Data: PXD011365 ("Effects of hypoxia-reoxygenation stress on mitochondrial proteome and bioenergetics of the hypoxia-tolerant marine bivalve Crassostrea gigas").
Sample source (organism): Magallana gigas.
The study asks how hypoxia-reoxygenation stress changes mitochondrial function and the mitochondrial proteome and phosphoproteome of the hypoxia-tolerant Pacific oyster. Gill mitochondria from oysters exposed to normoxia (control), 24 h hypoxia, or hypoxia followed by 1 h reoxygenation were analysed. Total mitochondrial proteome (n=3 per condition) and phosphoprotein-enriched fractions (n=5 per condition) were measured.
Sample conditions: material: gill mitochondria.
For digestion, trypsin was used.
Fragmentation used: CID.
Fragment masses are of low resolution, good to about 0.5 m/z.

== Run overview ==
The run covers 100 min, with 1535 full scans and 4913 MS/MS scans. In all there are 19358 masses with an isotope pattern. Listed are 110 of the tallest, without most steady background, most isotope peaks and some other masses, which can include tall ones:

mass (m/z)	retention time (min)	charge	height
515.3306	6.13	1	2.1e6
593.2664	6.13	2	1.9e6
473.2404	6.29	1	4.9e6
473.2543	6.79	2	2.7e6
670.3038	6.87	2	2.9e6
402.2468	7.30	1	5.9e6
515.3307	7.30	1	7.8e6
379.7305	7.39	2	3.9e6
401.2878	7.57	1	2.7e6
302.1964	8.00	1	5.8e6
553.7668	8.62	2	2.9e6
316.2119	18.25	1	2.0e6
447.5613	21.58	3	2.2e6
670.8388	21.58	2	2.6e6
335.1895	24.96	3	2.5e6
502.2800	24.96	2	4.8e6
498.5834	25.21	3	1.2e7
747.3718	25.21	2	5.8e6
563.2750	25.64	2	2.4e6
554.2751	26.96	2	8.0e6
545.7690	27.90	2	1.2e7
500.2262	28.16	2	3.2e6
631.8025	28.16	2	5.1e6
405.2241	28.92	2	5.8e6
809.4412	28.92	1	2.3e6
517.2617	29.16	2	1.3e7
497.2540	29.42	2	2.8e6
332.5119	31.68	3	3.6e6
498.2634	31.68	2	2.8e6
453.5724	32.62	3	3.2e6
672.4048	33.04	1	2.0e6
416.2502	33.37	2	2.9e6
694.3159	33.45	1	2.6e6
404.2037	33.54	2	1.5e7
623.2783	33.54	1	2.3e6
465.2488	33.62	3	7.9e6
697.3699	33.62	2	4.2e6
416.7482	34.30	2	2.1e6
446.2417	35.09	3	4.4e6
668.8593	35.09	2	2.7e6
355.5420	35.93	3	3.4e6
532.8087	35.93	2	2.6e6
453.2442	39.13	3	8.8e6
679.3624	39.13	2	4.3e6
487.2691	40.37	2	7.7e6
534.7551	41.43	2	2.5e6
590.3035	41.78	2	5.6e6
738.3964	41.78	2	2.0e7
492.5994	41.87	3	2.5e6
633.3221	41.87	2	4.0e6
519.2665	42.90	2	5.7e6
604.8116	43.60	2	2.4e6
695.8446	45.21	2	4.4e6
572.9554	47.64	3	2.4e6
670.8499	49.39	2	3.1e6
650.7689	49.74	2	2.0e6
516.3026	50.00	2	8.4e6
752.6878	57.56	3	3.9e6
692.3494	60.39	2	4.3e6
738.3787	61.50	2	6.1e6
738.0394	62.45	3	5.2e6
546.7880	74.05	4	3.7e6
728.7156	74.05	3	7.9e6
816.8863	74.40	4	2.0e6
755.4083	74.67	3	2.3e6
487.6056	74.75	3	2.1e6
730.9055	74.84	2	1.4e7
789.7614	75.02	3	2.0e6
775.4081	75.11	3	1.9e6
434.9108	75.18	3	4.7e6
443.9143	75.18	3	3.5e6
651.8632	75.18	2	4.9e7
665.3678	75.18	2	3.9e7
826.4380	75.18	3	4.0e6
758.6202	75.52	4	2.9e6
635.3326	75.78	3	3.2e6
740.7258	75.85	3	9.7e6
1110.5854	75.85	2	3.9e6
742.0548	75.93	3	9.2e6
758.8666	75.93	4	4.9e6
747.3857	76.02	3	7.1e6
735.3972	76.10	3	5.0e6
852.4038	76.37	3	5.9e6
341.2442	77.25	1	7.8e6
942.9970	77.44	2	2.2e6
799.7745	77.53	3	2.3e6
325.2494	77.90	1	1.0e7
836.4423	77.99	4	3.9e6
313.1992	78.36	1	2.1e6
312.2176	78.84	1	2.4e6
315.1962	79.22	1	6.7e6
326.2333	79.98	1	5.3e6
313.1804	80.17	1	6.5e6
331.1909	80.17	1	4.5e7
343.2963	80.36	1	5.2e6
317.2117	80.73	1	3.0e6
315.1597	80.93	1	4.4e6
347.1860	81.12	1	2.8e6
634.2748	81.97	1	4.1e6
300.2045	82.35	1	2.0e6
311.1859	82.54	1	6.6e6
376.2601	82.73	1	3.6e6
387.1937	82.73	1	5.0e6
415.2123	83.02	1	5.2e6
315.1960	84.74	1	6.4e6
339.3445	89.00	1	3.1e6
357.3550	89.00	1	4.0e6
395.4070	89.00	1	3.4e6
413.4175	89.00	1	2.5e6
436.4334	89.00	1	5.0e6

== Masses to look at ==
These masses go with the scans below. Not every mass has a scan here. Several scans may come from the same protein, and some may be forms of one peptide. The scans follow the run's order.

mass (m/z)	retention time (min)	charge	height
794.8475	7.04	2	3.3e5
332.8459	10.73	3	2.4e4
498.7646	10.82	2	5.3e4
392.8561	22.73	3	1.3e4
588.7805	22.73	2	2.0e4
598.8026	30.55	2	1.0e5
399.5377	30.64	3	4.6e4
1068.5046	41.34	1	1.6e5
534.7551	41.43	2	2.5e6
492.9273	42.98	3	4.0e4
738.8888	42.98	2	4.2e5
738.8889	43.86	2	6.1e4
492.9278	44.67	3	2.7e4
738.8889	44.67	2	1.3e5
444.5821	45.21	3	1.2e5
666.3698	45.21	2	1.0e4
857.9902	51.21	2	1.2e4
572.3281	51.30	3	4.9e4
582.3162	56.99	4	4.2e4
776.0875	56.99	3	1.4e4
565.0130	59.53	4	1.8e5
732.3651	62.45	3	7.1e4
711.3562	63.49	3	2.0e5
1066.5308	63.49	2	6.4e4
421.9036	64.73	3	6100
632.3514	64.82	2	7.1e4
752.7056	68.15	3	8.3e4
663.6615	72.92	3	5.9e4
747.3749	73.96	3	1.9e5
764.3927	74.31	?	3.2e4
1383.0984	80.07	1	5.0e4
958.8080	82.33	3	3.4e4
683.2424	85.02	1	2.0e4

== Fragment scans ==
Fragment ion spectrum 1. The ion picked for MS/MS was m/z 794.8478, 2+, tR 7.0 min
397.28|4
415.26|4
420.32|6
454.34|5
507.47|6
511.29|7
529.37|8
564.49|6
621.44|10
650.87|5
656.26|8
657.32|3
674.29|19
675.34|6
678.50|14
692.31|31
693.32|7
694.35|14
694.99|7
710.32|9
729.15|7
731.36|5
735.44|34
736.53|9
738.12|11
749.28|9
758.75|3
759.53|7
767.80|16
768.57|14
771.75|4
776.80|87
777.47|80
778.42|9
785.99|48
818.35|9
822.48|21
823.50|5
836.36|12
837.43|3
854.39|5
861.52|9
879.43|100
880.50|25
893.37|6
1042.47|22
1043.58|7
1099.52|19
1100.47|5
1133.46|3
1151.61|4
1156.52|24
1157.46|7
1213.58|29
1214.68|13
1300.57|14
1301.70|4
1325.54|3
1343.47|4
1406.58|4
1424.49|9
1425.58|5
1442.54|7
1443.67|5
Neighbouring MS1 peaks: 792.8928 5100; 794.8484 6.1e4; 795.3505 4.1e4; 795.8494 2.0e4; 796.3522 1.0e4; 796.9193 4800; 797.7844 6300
Ranking:
1. GGSSSGGGYGSGGGGSSSVK (prob. 99%)
Protein: Keratin, type II cytoskeletal 2 epidermal (KRT2, P35908, Homo sapiens) (or a close relative), a common contaminant
Interpreted peaks: 420.32 = y4 | 621.44 = y7 | 678.50 = y8 | 735.44 = y9 | 822.48 = y10 | 879.43 = y11 | 1042.47 = y12 | 1099.52 = y13 | 1156.52 = y14 | 1213.58 = y15 | 1300.57 = y16 | 650.87 = y16^2 | 694.35 = y17^2 | 738.12 = y18^2 | 710.32 = b9 | 854.39 = b11 | 1343.47 = b18 | 1442.54 = b19 | 861.52 = y11-H2O | 415.26 = b6-H2O | 529.37 = b8-H2O | 692.31 = b9-H2O | 749.28 = b10-H2O | 836.36 = b11-H2O | 893.37 = b12-H2O | 1151.61 = b16-H2O | 1325.54 = b18-H2O | 785.99 = prec-H2O^2 | 736.53 = y9 13C | 823.50 = y10 13C | 837.43 = b11-H2O 13C | 880.50 = y11 13C | 1043.58 = y12 13C | 1100.47 = y13 13C | 1157.46 = y14 13C | 1214.68 = y15 13C | 1301.70 = y16 13C | 1443.67 = b19 13C

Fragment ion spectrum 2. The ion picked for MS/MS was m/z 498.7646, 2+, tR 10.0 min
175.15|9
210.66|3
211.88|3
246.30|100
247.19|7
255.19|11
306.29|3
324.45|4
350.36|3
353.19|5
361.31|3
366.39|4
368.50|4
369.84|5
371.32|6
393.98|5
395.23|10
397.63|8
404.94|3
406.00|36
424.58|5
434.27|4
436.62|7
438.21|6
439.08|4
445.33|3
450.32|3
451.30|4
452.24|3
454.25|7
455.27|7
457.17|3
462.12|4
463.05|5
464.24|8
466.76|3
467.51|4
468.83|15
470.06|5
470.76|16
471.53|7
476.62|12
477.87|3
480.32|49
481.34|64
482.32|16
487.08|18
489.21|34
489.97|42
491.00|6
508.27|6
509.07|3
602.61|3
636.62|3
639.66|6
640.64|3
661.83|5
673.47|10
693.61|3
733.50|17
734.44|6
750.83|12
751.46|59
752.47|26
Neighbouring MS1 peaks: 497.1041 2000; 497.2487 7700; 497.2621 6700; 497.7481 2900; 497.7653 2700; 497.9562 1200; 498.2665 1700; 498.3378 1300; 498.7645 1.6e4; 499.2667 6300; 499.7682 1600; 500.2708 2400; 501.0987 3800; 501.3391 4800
Ranking:
1. GEHALKDAR (prob. 98%)
Protein: Keratin, type II cytoskeletal 2 epidermal (KRT2, P35908, Homo sapiens) (or a close relative), a common contaminant
Interpreted peaks: 175.15 = y1 | 246.30 = y2 | 361.31 = y3 | 489.21 = y4 | 673.47 = y6 | 406.00 = y7^2 | 395.23 = b4 | 508.27 = b5 | 751.46 = b7 | 733.50 = b7-H2O | 489.97 = prec-H2O^2 | 752.47 = b7 13C

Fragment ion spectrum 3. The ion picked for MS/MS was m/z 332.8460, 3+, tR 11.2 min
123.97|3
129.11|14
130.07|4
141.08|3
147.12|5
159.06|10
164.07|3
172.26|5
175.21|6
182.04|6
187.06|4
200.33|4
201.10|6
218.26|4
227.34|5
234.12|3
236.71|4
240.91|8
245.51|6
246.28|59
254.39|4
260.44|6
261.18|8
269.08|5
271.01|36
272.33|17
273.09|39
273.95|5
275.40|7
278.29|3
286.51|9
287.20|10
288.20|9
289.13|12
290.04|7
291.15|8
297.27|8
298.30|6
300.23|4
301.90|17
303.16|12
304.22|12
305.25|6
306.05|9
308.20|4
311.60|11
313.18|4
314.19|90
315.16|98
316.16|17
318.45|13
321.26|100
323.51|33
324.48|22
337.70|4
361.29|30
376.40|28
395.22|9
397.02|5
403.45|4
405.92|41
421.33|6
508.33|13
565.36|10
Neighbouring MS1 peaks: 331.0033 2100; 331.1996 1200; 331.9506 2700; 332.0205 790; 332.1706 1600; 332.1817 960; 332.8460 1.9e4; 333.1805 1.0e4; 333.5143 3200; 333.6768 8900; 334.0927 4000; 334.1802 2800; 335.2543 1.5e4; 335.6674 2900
Same neutral mass as scan 2, in a different charge state. Shared peaks include that scan's b4, b5, y1, y2, y3 and y7^2.
Ranking:
1. GEHALKDAR (prob. 90%)
Protein: Keratin, type II cytoskeletal 2 epidermal (KRT2, P35908, Homo sapiens) (or a close relative), a common contaminant
Interpreted peaks: 175.21 = y1 | 246.28 = y2 | 361.29 = y3 | 301.90 = y5^2 | 405.92 = y7^2 | 271.01 = y7^3 | 314.19 = y8^3 | 187.06 = b2 | 395.22 = b4 | 508.33 = b5 | 376.40 = b7^2

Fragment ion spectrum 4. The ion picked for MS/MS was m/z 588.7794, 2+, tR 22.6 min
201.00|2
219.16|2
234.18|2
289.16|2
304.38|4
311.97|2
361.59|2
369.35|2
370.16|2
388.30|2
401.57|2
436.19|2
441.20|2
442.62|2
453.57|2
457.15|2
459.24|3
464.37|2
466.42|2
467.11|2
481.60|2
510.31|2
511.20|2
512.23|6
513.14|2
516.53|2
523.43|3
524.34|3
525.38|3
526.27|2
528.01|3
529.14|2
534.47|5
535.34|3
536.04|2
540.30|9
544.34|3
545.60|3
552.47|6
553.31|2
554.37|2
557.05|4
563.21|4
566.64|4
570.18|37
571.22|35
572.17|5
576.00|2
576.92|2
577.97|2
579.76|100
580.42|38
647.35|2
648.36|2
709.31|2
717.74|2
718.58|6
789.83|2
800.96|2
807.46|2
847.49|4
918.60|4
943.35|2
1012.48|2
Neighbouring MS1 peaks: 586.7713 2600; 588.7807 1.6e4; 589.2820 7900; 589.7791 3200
Ranking:
1. EEAEALYHSK (prob. 90%)
Protein: Keratin, type II cytoskeletal 2 epidermal (KRT2, P35908, Homo sapiens) (or a close relative), a common contaminant
Interpreted peaks: 534.47 = y4 | 718.58 = y6 | 847.49 = y7 | 918.60 = y8 | 459.24 = b4 | 943.35 = b8 | 512.23 = b5-H2O | 579.76 = prec-H2O^2 | 513.14 = b5-H2O 13C

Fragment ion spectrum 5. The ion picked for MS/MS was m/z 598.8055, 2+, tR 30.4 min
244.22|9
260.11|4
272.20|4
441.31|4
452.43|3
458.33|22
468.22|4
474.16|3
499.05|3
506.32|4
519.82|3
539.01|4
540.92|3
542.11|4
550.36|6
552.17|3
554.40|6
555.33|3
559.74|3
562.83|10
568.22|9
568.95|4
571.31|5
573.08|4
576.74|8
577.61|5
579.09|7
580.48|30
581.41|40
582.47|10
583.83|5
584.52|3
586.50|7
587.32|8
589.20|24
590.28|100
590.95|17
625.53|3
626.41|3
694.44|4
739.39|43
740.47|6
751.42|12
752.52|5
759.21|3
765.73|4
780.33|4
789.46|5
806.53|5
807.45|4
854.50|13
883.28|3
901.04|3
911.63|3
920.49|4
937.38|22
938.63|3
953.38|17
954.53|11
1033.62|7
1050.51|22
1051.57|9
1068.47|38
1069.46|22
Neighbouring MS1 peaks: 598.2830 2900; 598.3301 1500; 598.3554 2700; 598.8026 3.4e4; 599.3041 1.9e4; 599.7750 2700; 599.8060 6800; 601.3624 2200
Ranking:
1. KDVDNAYMIK (prob. 99%)
Protein: Keratin, type II cytoskeletal 2 epidermal (KRT2, P35908, Homo sapiens) (or a close relative), a common contaminant
Interpreted peaks: 260.11 = y2 | 739.39 = y6 | 854.50 = y7 | 953.38 = y8 | 1068.47 = y9 | 244.22 = b2 | 458.33 = b4 | 806.53 = b7 | 937.38 = b8 | 1050.51 = b9 | 441.31 = b4-NH3 | 626.41 = b6-NH3 | 789.46 = b7-NH3 | 920.49 = b8-NH3 | 1033.62 = b9-NH3 | 590.28 = prec-H2O^2 | 740.47 = y6 13C | 954.53 = y8 13C | 1051.57 = b9 13C | 1069.46 = y9 13C

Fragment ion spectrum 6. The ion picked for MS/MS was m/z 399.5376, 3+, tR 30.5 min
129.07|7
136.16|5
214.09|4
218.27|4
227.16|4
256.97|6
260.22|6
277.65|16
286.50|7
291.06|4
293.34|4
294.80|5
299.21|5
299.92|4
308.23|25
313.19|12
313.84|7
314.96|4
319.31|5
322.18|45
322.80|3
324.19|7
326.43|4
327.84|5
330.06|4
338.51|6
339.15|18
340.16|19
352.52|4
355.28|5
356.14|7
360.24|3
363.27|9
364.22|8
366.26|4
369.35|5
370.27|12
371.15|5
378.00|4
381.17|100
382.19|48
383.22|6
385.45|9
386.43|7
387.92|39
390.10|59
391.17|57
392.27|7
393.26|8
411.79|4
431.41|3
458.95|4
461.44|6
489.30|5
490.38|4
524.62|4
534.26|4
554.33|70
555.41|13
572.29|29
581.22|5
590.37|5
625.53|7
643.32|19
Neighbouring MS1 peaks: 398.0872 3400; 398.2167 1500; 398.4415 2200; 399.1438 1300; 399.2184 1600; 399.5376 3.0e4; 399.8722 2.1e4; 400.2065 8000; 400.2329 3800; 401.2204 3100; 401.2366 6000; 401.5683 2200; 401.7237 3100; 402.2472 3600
Ranking:
1. KDVDNAYMIK (prob. 90%)
Protein: Keratin, type II cytoskeletal 2 epidermal (KRT2, P35908, Homo sapiens) (or a close relative), a common contaminant
Interpreted peaks: 260.22 = y2 | 554.33 = y4 | 370.27 = y6^2 | 572.29 = b5 | 643.32 = b6 | 322.18 = b6^2 | 227.16 = b2-NH3 | 277.65 = y4^2 or b5-H2O^2 | 313.19 = y5^2 or b6-H2O^2 | 136.16 = immonium Y | 555.41 = y4 13C

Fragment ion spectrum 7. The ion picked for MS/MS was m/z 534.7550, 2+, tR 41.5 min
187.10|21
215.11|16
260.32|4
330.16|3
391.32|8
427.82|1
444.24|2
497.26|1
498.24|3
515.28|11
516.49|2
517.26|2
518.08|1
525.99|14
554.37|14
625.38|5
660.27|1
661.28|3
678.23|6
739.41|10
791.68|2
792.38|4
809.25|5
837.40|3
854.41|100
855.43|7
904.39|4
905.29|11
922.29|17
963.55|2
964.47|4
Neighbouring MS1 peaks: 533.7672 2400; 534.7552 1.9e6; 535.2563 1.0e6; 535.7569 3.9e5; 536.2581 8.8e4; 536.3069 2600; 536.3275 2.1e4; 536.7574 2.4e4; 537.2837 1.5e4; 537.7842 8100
Against scan 6, the neutral mass is about 128.10 Da lighter. Recurring here: that scan's y2 and y4. Moved by the same mass: scan 6's b5 to 444.24 (b4 here), b6 to 515.28 (b5 here).
Ranking:
1. DVDNAYMIK (prob. 99%)
Protein: Keratin, type II cytoskeletal 2 epidermal (KRT2, P35908, Homo sapiens) (or a close relative), a common contaminant
Interpreted peaks: 260.32 = y2 | 391.32 = y3 | 554.37 = y4 | 625.38 = y5 | 739.41 = y6 | 854.41 = y7 | 215.11 = b2 | 330.16 = b3 | 444.24 = b4 | 515.28 = b5 | 678.23 = b6 | 809.25 = b7 | 922.29 = b8 | 837.40 = y7-NH3 | 497.26 = b5-H2O | 498.24 = b5-NH3 | 660.27 = b6-H2O | 661.28 = b6-NH3 | 792.38 = b7-NH3 | 904.39 = b8-H2O | 905.29 = b8-NH3 | 187.10 = a2 | 525.99 = prec-H2O^2 | 855.43 = y7 13C

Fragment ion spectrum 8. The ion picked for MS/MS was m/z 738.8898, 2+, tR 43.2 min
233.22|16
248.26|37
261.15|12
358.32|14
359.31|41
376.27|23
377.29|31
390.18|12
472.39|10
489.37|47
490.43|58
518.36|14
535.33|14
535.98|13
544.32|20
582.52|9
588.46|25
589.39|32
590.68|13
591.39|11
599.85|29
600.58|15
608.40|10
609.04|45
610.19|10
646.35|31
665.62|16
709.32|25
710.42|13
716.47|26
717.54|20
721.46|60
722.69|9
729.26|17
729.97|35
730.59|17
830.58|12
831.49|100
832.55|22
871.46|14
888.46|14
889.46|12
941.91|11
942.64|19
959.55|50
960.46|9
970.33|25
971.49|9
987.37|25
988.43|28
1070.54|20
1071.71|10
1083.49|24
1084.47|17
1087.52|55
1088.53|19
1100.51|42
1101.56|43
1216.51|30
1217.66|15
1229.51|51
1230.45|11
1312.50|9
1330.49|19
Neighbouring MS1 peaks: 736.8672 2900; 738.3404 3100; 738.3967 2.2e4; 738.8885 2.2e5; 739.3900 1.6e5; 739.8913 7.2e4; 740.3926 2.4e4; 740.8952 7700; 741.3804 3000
Ranking:
1. FLEQQNQVLETK (prob. 99%)
Interpreted peaks: 248.26 = y2 | 377.29 = y3 | 490.43 = y4 | 589.39 = y5 | 359.31 = y6^2 | 831.49 = y7 | 959.55 = y8 | 1087.52 = y9 | 544.32 = y9^2 | 1216.51 = y10 | 609.04 = y10^2 | 665.62 = y11^2 | 261.15 = b2 | 390.18 = b3 | 518.36 = b4 | 646.35 = b5 | 888.46 = b7 | 987.37 = b8 | 1100.51 = b9 | 1229.51 = b10 | 472.39 = y4-H2O | 1070.54 = y9-NH3 | 871.46 = b7-NH3 | 1083.49 = b9-NH3 | 233.22 = a2 | 729.97 = prec-H2O^2 | 832.55 = y7 13C | 960.46 = y8 13C | 1071.71 = y9-NH3 13C | 1084.47 = b9-NH3 13C | 1088.53 = y9 13C | 1217.66 = y10 13C | 1230.45 = b10 13C

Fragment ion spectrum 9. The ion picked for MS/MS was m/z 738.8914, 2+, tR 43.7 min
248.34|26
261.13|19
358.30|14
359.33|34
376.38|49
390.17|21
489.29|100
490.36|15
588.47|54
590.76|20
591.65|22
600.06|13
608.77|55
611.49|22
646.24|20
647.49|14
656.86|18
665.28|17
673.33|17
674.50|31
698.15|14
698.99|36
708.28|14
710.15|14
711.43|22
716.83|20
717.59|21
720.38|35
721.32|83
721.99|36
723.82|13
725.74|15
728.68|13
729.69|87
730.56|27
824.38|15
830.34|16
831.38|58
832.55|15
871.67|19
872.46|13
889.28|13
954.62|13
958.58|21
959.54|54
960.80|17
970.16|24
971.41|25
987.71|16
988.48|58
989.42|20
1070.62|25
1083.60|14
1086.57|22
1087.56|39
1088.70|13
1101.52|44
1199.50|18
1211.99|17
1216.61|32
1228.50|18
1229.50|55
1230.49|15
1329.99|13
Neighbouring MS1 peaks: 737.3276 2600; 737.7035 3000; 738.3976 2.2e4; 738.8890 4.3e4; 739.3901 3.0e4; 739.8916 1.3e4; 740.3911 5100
The same precursor as scan 8. Recurring here: that scan's b10, y6^2, y7, y8, y9, y10, y10^2 and y11^2.
Ranking:
1. FLEQQNQVLETK (prob. 98%)
Interpreted peaks: 359.33 = y6^2 | 831.38 = y7 | 959.54 = y8 | 1087.56 = y9 | 1216.61 = y10 | 608.77 = y10^2 | 665.28 = y11^2 | 261.13 = b2 | 390.17 = b3 | 646.24 = b5 | 1229.50 = b10 | 1083.60 = b9-NH3 | 729.69 = prec-H2O^2 | 832.55 = y7 13C | 1088.70 = y9 13C | 1230.49 = b10 13C

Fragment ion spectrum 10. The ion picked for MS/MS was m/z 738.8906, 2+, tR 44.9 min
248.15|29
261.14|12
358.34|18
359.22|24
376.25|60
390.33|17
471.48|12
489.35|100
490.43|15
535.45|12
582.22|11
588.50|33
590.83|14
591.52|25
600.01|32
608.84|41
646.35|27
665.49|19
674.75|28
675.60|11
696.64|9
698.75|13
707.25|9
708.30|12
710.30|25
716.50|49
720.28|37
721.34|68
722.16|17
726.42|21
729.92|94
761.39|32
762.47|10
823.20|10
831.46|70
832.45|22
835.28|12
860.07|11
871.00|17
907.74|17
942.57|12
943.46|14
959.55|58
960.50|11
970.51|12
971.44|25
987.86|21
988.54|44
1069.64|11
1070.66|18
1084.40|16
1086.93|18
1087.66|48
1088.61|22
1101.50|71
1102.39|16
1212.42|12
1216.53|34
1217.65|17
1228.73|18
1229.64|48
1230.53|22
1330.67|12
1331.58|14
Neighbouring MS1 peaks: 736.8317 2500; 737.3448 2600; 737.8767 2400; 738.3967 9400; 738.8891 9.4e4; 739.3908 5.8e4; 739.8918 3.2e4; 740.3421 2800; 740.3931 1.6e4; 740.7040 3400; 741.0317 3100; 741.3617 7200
Same precursor as scan 8, but 2 min later. The peaks in common include that scan's b10, y2, y7, y8, y9, y10, y10^2 and y11^2.
Ranking:
1. FLEQQNQVLETK (prob. 99%)
Interpreted peaks: 248.15 = y2 | 831.46 = y7 | 959.55 = y8 | 1087.66 = y9 | 1216.53 = y10 | 608.84 = y10^2 | 665.49 = y11^2 | 261.14 = b2 | 390.33 = b3 | 646.35 = b5 | 1229.64 = b10 | 1330.67 = b11 | 970.51 = b8-NH3 | 359.22 = y3-H2O or y6^2 | 729.92 = prec-H2O^2 | 832.45 = y7 13C | 960.50 = y8 13C | 1088.61 = y9 13C | 1217.65 = y10 13C | 1230.53 = b10 13C

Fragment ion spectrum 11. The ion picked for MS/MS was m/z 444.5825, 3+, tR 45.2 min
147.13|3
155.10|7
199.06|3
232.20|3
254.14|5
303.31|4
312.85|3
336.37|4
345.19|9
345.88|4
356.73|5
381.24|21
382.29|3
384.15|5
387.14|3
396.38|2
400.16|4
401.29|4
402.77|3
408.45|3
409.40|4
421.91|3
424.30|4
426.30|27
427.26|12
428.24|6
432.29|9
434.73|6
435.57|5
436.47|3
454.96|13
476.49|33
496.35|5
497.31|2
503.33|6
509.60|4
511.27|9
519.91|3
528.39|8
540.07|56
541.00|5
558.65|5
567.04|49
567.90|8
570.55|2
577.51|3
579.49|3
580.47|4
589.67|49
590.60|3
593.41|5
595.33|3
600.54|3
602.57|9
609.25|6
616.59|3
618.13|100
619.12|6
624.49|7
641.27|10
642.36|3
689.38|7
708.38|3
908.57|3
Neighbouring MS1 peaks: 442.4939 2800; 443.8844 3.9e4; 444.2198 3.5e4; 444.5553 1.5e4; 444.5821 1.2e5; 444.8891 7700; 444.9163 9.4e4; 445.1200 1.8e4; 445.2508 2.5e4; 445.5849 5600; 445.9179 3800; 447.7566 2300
Ranking:
1. PGVGLGGGLKDSFK (prob. 99%)
Protein: Cytochrome c oxidase subunit 5B, mitochondrial (CGI_10019936, K1PZT2, Magallana gigas)
Interpreted peaks: 147.13 = y1 | 381.24 = y3 | 496.35 = y4 | 624.49 = y5 | 426.30 = y8^2 | 908.57 = y9 | 454.96 = y9^2 | 540.07 = y11^2 | 589.67 = y12^2 | 618.13 = y13^2 | 155.10 = b2 | 254.14 = b3 | 424.30 = b5 | 595.33 = b8 | 708.38 = b9 | 476.49 = b11^2 | 519.91 = b12^2 | 593.41 = b13^2 | 382.29 = y3 13C

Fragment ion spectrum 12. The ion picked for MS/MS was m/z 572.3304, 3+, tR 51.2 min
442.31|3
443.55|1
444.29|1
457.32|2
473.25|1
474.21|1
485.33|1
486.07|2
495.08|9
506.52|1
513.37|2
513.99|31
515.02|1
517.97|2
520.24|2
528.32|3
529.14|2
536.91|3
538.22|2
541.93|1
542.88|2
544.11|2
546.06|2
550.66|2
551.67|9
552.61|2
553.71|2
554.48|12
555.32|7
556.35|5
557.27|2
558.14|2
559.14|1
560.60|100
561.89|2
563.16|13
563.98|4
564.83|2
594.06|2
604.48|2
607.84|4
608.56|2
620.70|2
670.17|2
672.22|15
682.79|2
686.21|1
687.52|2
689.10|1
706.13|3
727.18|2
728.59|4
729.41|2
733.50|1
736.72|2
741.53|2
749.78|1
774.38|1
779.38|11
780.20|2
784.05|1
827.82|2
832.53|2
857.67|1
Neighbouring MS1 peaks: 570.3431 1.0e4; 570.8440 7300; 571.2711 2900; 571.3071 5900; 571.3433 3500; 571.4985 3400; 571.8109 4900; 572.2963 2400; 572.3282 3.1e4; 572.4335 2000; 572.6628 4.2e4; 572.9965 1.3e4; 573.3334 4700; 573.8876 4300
Ranking:
1. ASTIQIIRVEEVAASK (prob. 99%)
Protein: 60S ribosomal protein L18a (CGI_10026412, K1RDM2, Magallana gigas)
Interpreted peaks: 604.48 = y6 | 495.08 = y9^2 | 551.67 = y10^2 | 607.84 = y11^2 | 672.22 = y12^2 | 728.59 = y13^2 | 779.38 = y14^2 | 706.13 = b13^2 | 457.32 = y5-H2O | 513.99 = y14-H2O^3 or y14-NH3^3

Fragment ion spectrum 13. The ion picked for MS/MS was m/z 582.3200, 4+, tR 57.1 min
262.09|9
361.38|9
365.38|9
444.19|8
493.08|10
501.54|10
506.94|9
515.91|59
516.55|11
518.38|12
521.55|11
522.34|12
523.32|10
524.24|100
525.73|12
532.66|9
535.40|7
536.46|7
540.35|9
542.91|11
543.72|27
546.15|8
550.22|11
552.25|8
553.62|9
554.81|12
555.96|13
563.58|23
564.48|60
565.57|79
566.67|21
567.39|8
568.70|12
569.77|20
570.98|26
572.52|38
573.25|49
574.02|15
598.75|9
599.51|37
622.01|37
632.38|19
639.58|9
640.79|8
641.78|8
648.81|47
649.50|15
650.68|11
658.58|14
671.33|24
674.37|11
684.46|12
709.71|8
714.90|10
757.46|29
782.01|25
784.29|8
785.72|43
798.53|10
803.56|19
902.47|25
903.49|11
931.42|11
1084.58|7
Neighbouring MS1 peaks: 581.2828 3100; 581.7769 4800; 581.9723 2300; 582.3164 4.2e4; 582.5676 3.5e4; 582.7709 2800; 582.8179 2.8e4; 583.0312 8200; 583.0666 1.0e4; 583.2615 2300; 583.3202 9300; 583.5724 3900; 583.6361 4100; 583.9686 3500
Ranking:
1. VKDADEVPMVLVGNKVDLQTR (prob. 99%)
Protein: small monomeric GTPase (A0A8W8N2Q5, Magallana gigas)
Interpreted peaks: 632.38 = y5 | 515.91 = y9^2 | 565.57 = y10^2 | 622.01 = y11^2 | 671.33 = y12^2 | 785.72 = y14^2 | 524.24 = y14^3 | 757.46 = b7 | 1084.58 = b10 | 542.91 = b10^2 | 599.51 = b11^2 | 648.81 = b12^2 | 798.53 = b15^2 | 641.78 = b18^3

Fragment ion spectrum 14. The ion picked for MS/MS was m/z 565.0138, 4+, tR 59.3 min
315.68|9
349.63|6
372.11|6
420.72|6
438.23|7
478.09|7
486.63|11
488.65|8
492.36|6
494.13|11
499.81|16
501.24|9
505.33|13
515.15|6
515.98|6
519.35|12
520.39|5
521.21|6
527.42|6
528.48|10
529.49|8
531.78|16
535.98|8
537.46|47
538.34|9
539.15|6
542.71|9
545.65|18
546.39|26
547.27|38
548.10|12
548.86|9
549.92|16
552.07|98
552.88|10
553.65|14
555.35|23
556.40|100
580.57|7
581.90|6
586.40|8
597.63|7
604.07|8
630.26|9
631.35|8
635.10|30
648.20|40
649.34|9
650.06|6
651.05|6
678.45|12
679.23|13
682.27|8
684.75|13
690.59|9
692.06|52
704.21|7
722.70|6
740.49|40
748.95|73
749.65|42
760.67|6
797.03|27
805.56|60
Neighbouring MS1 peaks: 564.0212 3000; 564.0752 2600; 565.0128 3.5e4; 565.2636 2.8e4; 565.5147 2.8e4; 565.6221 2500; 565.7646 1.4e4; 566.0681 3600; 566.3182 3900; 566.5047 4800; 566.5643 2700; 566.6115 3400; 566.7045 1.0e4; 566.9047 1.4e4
Ranking:
1. TSQN[+0.9840]SELNNMQDLVEDYKK (prob. 70%)
2. TSQ[+0.9840]NSELNNMQDLVEDYKK (prob. 20%)
The peaks do not settle the modification site.
Protein: Keratin, type II cytoskeletal 2 epidermal (KRT2, P35908, Homo sapiens) (or a close relative), a common contaminant
Interpreted peaks, taking the likeliest candidate: 635.10 = y10^2 | 692.06 = y11^2 | 748.95 = y12^2 | 805.56 = y13^2 | 537.46 = y13^3 | 690.59 = y17^3 | 519.35 = b5 | 501.24 = b5-H2O | 630.26 = b6-H2O | 552.07 = b10-H2O^2 | 520.39 = b5 13C

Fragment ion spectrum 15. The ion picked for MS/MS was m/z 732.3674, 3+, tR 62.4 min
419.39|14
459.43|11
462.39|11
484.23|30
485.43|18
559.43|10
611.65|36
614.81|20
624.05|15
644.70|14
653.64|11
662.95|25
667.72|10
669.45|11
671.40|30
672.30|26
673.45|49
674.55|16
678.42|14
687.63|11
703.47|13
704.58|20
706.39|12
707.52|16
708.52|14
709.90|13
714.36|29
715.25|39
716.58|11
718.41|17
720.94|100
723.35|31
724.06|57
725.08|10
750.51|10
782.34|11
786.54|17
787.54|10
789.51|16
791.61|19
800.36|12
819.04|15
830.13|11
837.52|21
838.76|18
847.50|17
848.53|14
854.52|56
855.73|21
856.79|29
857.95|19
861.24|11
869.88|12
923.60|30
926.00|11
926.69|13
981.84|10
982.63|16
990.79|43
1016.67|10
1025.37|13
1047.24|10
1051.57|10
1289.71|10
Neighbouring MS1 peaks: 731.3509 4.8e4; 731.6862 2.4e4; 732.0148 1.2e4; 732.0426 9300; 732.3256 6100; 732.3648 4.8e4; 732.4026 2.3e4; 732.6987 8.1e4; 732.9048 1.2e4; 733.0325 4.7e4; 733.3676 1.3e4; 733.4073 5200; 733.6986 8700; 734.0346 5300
Ranking: not identified

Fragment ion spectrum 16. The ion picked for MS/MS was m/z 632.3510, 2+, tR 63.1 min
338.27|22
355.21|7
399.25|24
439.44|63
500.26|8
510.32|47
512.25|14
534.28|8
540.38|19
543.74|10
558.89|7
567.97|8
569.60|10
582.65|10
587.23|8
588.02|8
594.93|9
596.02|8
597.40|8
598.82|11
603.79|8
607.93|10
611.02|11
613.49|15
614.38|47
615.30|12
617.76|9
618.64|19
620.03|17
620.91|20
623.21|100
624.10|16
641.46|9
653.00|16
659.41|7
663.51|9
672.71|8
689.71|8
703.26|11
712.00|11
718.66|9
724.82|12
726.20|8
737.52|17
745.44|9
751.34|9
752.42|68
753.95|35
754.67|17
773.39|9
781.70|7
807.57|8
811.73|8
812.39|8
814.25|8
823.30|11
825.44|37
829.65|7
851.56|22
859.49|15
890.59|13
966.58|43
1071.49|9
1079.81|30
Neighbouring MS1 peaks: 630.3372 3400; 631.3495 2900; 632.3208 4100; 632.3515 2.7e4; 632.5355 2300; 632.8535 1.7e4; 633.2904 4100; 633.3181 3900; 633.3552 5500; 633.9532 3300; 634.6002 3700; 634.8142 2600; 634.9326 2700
Ranking:
1. LALDVEIATYR (prob. 99%)
Protein: Keratin, type II cytoskeletal 2 epidermal (KRT2, P35908, Homo sapiens) (or a close relative), a common contaminant
Interpreted peaks: 338.27 = y2 | 439.44 = y3 | 510.32 = y4 | 752.42 = y6 | 851.56 = y7 | 966.58 = y8 | 1079.81 = y9 | 540.38 = y9^2 | 512.25 = b5 | 641.46 = b6 | 754.67 = b7 | 825.44 = b8 | 807.57 = b8-H2O

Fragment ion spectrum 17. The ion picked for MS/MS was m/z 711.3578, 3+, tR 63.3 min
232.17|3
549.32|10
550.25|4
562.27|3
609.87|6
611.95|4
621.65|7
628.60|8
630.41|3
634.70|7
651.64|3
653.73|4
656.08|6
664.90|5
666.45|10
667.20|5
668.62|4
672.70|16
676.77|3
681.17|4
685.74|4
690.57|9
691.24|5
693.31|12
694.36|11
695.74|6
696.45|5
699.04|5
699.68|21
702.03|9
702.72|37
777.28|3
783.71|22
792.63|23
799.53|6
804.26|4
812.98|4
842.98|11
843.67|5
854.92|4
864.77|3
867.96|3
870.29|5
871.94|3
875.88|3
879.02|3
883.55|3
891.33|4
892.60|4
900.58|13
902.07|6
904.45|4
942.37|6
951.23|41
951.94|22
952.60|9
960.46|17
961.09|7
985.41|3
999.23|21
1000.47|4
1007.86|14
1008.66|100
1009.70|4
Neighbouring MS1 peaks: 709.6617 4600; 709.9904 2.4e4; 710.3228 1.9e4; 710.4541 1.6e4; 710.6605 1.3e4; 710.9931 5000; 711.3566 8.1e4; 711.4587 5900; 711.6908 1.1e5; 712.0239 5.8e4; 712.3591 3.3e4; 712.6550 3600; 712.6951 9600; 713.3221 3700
Ranking:
1. VLYDAEISQIHQSVTDTNV (prob. 99%)
Protein: Keratin, type II cytoskeletal 2 epidermal (KRT2, P35908, Homo sapiens) (or a close relative), a common contaminant
Interpreted peaks: 232.17 = y2 | 549.32 = y5 | 664.90 = y12^2 | 879.02 = y16^2 | 960.46 = y17^2 | 562.27 = b5 | 691.24 = b6 | 804.26 = b7 | 699.68 = b12^2 | 792.63 = b14^2 | 842.98 = b15^2 | 900.58 = b16^2 | 951.23 = b17^2 | 690.57 = b12-H2O^2 | 999.23 = b18-H2O^2 | 951.94 = y17-NH3^2 or y17-H2O^2 | 1007.86 = b18^2 or y18-H2O^2 | 550.25 = y5 13C

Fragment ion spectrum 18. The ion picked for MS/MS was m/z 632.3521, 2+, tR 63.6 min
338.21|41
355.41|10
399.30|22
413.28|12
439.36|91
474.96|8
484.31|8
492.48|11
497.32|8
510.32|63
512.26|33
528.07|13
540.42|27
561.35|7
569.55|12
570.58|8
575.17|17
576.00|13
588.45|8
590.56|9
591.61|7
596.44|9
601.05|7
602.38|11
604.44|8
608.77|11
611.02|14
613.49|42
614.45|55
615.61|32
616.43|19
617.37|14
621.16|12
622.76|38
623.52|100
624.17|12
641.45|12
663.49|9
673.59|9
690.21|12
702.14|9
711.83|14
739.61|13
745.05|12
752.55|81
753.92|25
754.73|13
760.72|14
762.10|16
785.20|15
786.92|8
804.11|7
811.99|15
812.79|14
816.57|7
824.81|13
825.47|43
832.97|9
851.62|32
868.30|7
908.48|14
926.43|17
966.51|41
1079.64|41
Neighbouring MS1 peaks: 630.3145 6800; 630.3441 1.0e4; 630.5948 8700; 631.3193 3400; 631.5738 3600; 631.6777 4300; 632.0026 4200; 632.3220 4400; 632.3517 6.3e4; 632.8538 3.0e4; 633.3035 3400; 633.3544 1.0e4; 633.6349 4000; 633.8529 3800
The same precursor as scan 16. Shared peaks include scan 16's y2, y3, y4, y6, y7, y8, y9 and y9^2.
Ranking:
1. LALDVEIATYR (prob. 99%)
Protein: Keratin, type II cytoskeletal 2 epidermal (KRT2, P35908, Homo sapiens) (or a close relative), a common contaminant
Interpreted peaks: 338.21 = y2 | 439.36 = y3 | 510.32 = y4 | 752.55 = y6 | 851.62 = y7 | 966.51 = y8 | 1079.64 = y9 | 540.42 = y9^2 | 413.28 = b4 | 512.26 = b5 | 641.45 = b6 | 825.47 = b8 | 926.43 = b9 | 908.48 = b9-H2O

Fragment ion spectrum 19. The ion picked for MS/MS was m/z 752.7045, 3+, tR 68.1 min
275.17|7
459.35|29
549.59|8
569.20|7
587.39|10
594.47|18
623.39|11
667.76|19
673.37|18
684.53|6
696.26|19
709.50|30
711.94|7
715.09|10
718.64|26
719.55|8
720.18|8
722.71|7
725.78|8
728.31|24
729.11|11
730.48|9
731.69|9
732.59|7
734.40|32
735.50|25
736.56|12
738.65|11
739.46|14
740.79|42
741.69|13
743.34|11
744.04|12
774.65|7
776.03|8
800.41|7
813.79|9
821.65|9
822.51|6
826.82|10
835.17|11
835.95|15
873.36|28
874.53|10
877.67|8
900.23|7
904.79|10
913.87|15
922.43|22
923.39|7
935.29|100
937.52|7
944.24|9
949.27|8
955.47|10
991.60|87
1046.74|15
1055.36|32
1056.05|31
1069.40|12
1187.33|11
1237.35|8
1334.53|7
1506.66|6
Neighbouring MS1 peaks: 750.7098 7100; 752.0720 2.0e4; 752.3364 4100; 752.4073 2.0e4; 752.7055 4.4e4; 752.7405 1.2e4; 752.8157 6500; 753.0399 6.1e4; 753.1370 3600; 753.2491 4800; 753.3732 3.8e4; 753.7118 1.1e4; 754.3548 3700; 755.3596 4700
Ranking:
1. PGGGM[+15.9949]SGITVAGDAFTAYQALQK (prob. 98%)
Protein: Dynein heavy chain 10, axonemal (CGI_10024887, K1R5R4, Magallana gigas)
Interpreted peaks: 275.17 = y2 | 459.35 = y4 | 587.39 = y5 | 821.65 = y7 | 922.43 = y8 | 1069.40 = y9 | 877.67 = y17^2 | 673.37 = b8 | 873.36 = b10 | 944.24 = b11 | 1187.33 = b14 | 594.47 = b14^2 | 1334.53 = b15 | 667.76 = b15^2 | 718.64 = b16^2 | 1506.66 = b17 | 835.17 = b18^2 | 935.29 = b20^2 | 991.60 = b21^2 | 1055.36 = b22^2 | 569.20 = y5-H2O | 709.50 = b16-H2O^2 | 1046.74 = b22-H2O^2 | 874.53 = b10 13C | 923.39 = y8 13C

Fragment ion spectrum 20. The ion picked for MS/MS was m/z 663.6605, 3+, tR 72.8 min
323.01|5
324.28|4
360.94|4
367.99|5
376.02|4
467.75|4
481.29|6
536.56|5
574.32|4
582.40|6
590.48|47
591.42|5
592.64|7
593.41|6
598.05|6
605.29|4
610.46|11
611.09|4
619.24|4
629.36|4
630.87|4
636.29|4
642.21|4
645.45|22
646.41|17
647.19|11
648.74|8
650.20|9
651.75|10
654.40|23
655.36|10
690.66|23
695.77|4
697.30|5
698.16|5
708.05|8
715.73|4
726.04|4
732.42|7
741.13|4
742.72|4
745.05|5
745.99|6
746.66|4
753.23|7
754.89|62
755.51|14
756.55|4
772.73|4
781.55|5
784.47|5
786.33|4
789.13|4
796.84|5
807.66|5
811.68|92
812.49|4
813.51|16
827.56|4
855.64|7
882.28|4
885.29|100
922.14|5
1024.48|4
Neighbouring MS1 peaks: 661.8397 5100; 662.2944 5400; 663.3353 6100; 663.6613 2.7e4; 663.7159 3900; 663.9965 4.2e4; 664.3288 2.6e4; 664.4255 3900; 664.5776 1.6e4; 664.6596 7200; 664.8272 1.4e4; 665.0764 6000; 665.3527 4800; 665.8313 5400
Ranking: no peptide assigned

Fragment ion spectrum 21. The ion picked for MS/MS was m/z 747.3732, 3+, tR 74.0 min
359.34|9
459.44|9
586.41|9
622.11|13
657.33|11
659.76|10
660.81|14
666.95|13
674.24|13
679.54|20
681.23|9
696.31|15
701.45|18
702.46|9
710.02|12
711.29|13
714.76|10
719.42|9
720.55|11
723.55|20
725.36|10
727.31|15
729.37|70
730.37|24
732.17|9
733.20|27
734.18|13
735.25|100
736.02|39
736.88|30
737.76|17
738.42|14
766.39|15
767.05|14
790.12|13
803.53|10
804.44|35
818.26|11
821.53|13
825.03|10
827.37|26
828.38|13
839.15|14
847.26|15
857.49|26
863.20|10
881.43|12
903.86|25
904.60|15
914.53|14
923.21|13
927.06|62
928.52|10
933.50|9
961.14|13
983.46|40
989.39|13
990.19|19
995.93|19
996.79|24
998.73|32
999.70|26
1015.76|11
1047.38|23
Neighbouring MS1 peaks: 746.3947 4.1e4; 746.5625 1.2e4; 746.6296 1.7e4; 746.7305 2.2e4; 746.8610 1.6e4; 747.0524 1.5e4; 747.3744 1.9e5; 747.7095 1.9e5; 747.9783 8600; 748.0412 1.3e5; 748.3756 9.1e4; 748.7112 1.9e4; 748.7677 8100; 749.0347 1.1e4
Against scan 19, this peptide measures about 15.99 Da lighter. Recurring here: that scan's y4 and y7. Shifted by that mass, divided by the ion's charge: that scan's b8 to 657.33, b10 to 857.49, b11 to 928.52, b14^2 to 586.41, b15^2 to 659.76.
Ranking:
1. PGGGMSGITVAGDAFTAYQALQK (prob. 60%)
Protein: Dynein heavy chain 10, axonemal (CGI_10024887, K1R5R4, Magallana gigas), if the peptide is right
Interpreted peaks: 459.44 = y4 | 821.53 = y7 | 657.33 = b8 | 857.49 = b10 | 928.52 = b11 | 586.41 = b14^2 | 659.76 = b15^2 | 827.37 = b18^2 | 927.06 = b20^2 | 983.46 = b21^2 | 804.44 = y7-NH3

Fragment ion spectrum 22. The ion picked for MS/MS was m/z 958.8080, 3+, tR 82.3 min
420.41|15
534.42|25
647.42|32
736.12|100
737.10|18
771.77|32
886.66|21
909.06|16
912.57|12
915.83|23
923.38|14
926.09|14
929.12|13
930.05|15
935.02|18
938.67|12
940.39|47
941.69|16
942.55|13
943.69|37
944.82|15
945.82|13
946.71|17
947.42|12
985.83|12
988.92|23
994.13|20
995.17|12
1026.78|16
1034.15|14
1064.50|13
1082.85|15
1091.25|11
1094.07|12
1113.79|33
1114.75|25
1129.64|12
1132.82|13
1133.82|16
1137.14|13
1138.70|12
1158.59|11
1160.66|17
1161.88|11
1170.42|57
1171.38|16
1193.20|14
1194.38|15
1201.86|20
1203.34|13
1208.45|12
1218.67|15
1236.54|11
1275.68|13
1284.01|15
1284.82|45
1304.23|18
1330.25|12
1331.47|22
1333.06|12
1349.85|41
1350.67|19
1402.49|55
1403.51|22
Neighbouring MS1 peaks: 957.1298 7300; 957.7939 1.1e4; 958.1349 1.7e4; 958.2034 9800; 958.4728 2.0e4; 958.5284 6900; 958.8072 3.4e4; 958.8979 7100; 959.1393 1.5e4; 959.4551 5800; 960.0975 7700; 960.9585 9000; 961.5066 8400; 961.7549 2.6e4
Ranking: unassigned

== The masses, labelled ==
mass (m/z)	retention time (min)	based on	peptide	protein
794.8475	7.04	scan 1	GGSSSGGGYGSGGGGSSSVK	KRT2 of Homo sapiens (or a close relative), a contaminant
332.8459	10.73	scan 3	GEHALKDAR	KRT2 of Homo sapiens (or a close relative), a contaminant
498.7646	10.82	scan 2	GEHALKDAR	KRT2 of Homo sapiens (or a close relative), a contaminant
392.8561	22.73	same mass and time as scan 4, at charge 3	EEAEALYHSK	KRT2 of Homo sapiens (or a close relative), a contaminant
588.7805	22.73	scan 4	EEAEALYHSK	KRT2 of Homo sapiens (or a close relative), a contaminant
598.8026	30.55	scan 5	KDVDNAYMIK	KRT2 of Homo sapiens (or a close relative), a contaminant
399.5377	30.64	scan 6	KDVDNAYMIK	KRT2 of Homo sapiens (or a close relative), a contaminant
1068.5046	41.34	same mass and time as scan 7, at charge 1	DVDNAYMIK	KRT2 of Homo sapiens (or a close relative), a contaminant
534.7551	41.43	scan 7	DVDNAYMIK	KRT2 of Homo sapiens (or a close relative), a contaminant
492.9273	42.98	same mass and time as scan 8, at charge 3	FLEQQNQVLETK	-
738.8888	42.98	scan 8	FLEQQNQVLETK	-
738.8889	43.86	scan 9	FLEQQNQVLETK	-
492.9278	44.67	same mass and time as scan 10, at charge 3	FLEQQNQVLETK	-
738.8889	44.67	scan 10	FLEQQNQVLETK	-
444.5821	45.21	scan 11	PGVGLGGGLKDSFK	Cytochrome c oxidase subunit 5B, mitochondrial (K1PZT2)
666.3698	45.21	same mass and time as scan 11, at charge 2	PGVGLGGGLKDSFK	Cytochrome c oxidase subunit 5B, mitochondrial (K1PZT2)
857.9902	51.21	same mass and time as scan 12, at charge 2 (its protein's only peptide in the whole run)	ASTIQIIRVEEVAASK	60S ribosomal protein L18a (K1RDM2) (rests on one peptide)
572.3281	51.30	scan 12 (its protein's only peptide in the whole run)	ASTIQIIRVEEVAASK	60S ribosomal protein L18a (K1RDM2) (rests on one peptide)
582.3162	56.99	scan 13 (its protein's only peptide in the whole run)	VKDADEVPMVLVGNKVDLQTR	small monomeric GTPase (A0A8W8N2Q5) (rests on one peptide)
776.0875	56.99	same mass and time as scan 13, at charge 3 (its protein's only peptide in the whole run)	VKDADEVPMVLVGNKVDLQTR	small monomeric GTPase (A0A8W8N2Q5) (rests on one peptide)
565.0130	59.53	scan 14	TSQN[+0.9840]SELNNMQDLVEDYKK (site uncertain)	KRT2 of Homo sapiens (or a close relative), a contaminant
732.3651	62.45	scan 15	unknown	-
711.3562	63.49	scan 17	VLYDAEISQIHQSVTDTNV	KRT2 of Homo sapiens (or a close relative), a contaminant
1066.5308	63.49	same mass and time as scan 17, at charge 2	VLYDAEISQIHQSVTDTNV	KRT2 of Homo sapiens (or a close relative), a contaminant
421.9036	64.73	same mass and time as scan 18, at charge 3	LALDVEIATYR	KRT2 of Homo sapiens (or a close relative), a contaminant
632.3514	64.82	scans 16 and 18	LALDVEIATYR	KRT2 of Homo sapiens (or a close relative), a contaminant
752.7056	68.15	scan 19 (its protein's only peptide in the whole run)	PGGGM[+15.9949]SGITVAGDAFTAYQALQK	Dynein heavy chain 10, axonemal (K1R5R4) (rests on one peptide)
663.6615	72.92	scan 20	unknown	-
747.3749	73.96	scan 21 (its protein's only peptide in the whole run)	PGGGMSGITVAGDAFTAYQALQK (uncertain)	Dynein heavy chain 10, axonemal (K1R5R4), if the peptide is right (rests on one peptide)
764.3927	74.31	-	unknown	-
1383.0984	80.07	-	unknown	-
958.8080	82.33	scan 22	unknown	-
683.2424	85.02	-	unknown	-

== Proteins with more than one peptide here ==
- Scans 1, 2, 3, 4, 5, 6, 7, 14, 16, 17 and 18: 8 peptides of Keratin, type II cytoskeletal 2 epidermal (KRT2, P35908, Homo sapiens), a common contaminant. These scans cover residues 248-266, 287-296, 315-333, 365-374, 431-439, 471-481 and 604-623 of its 639 residues.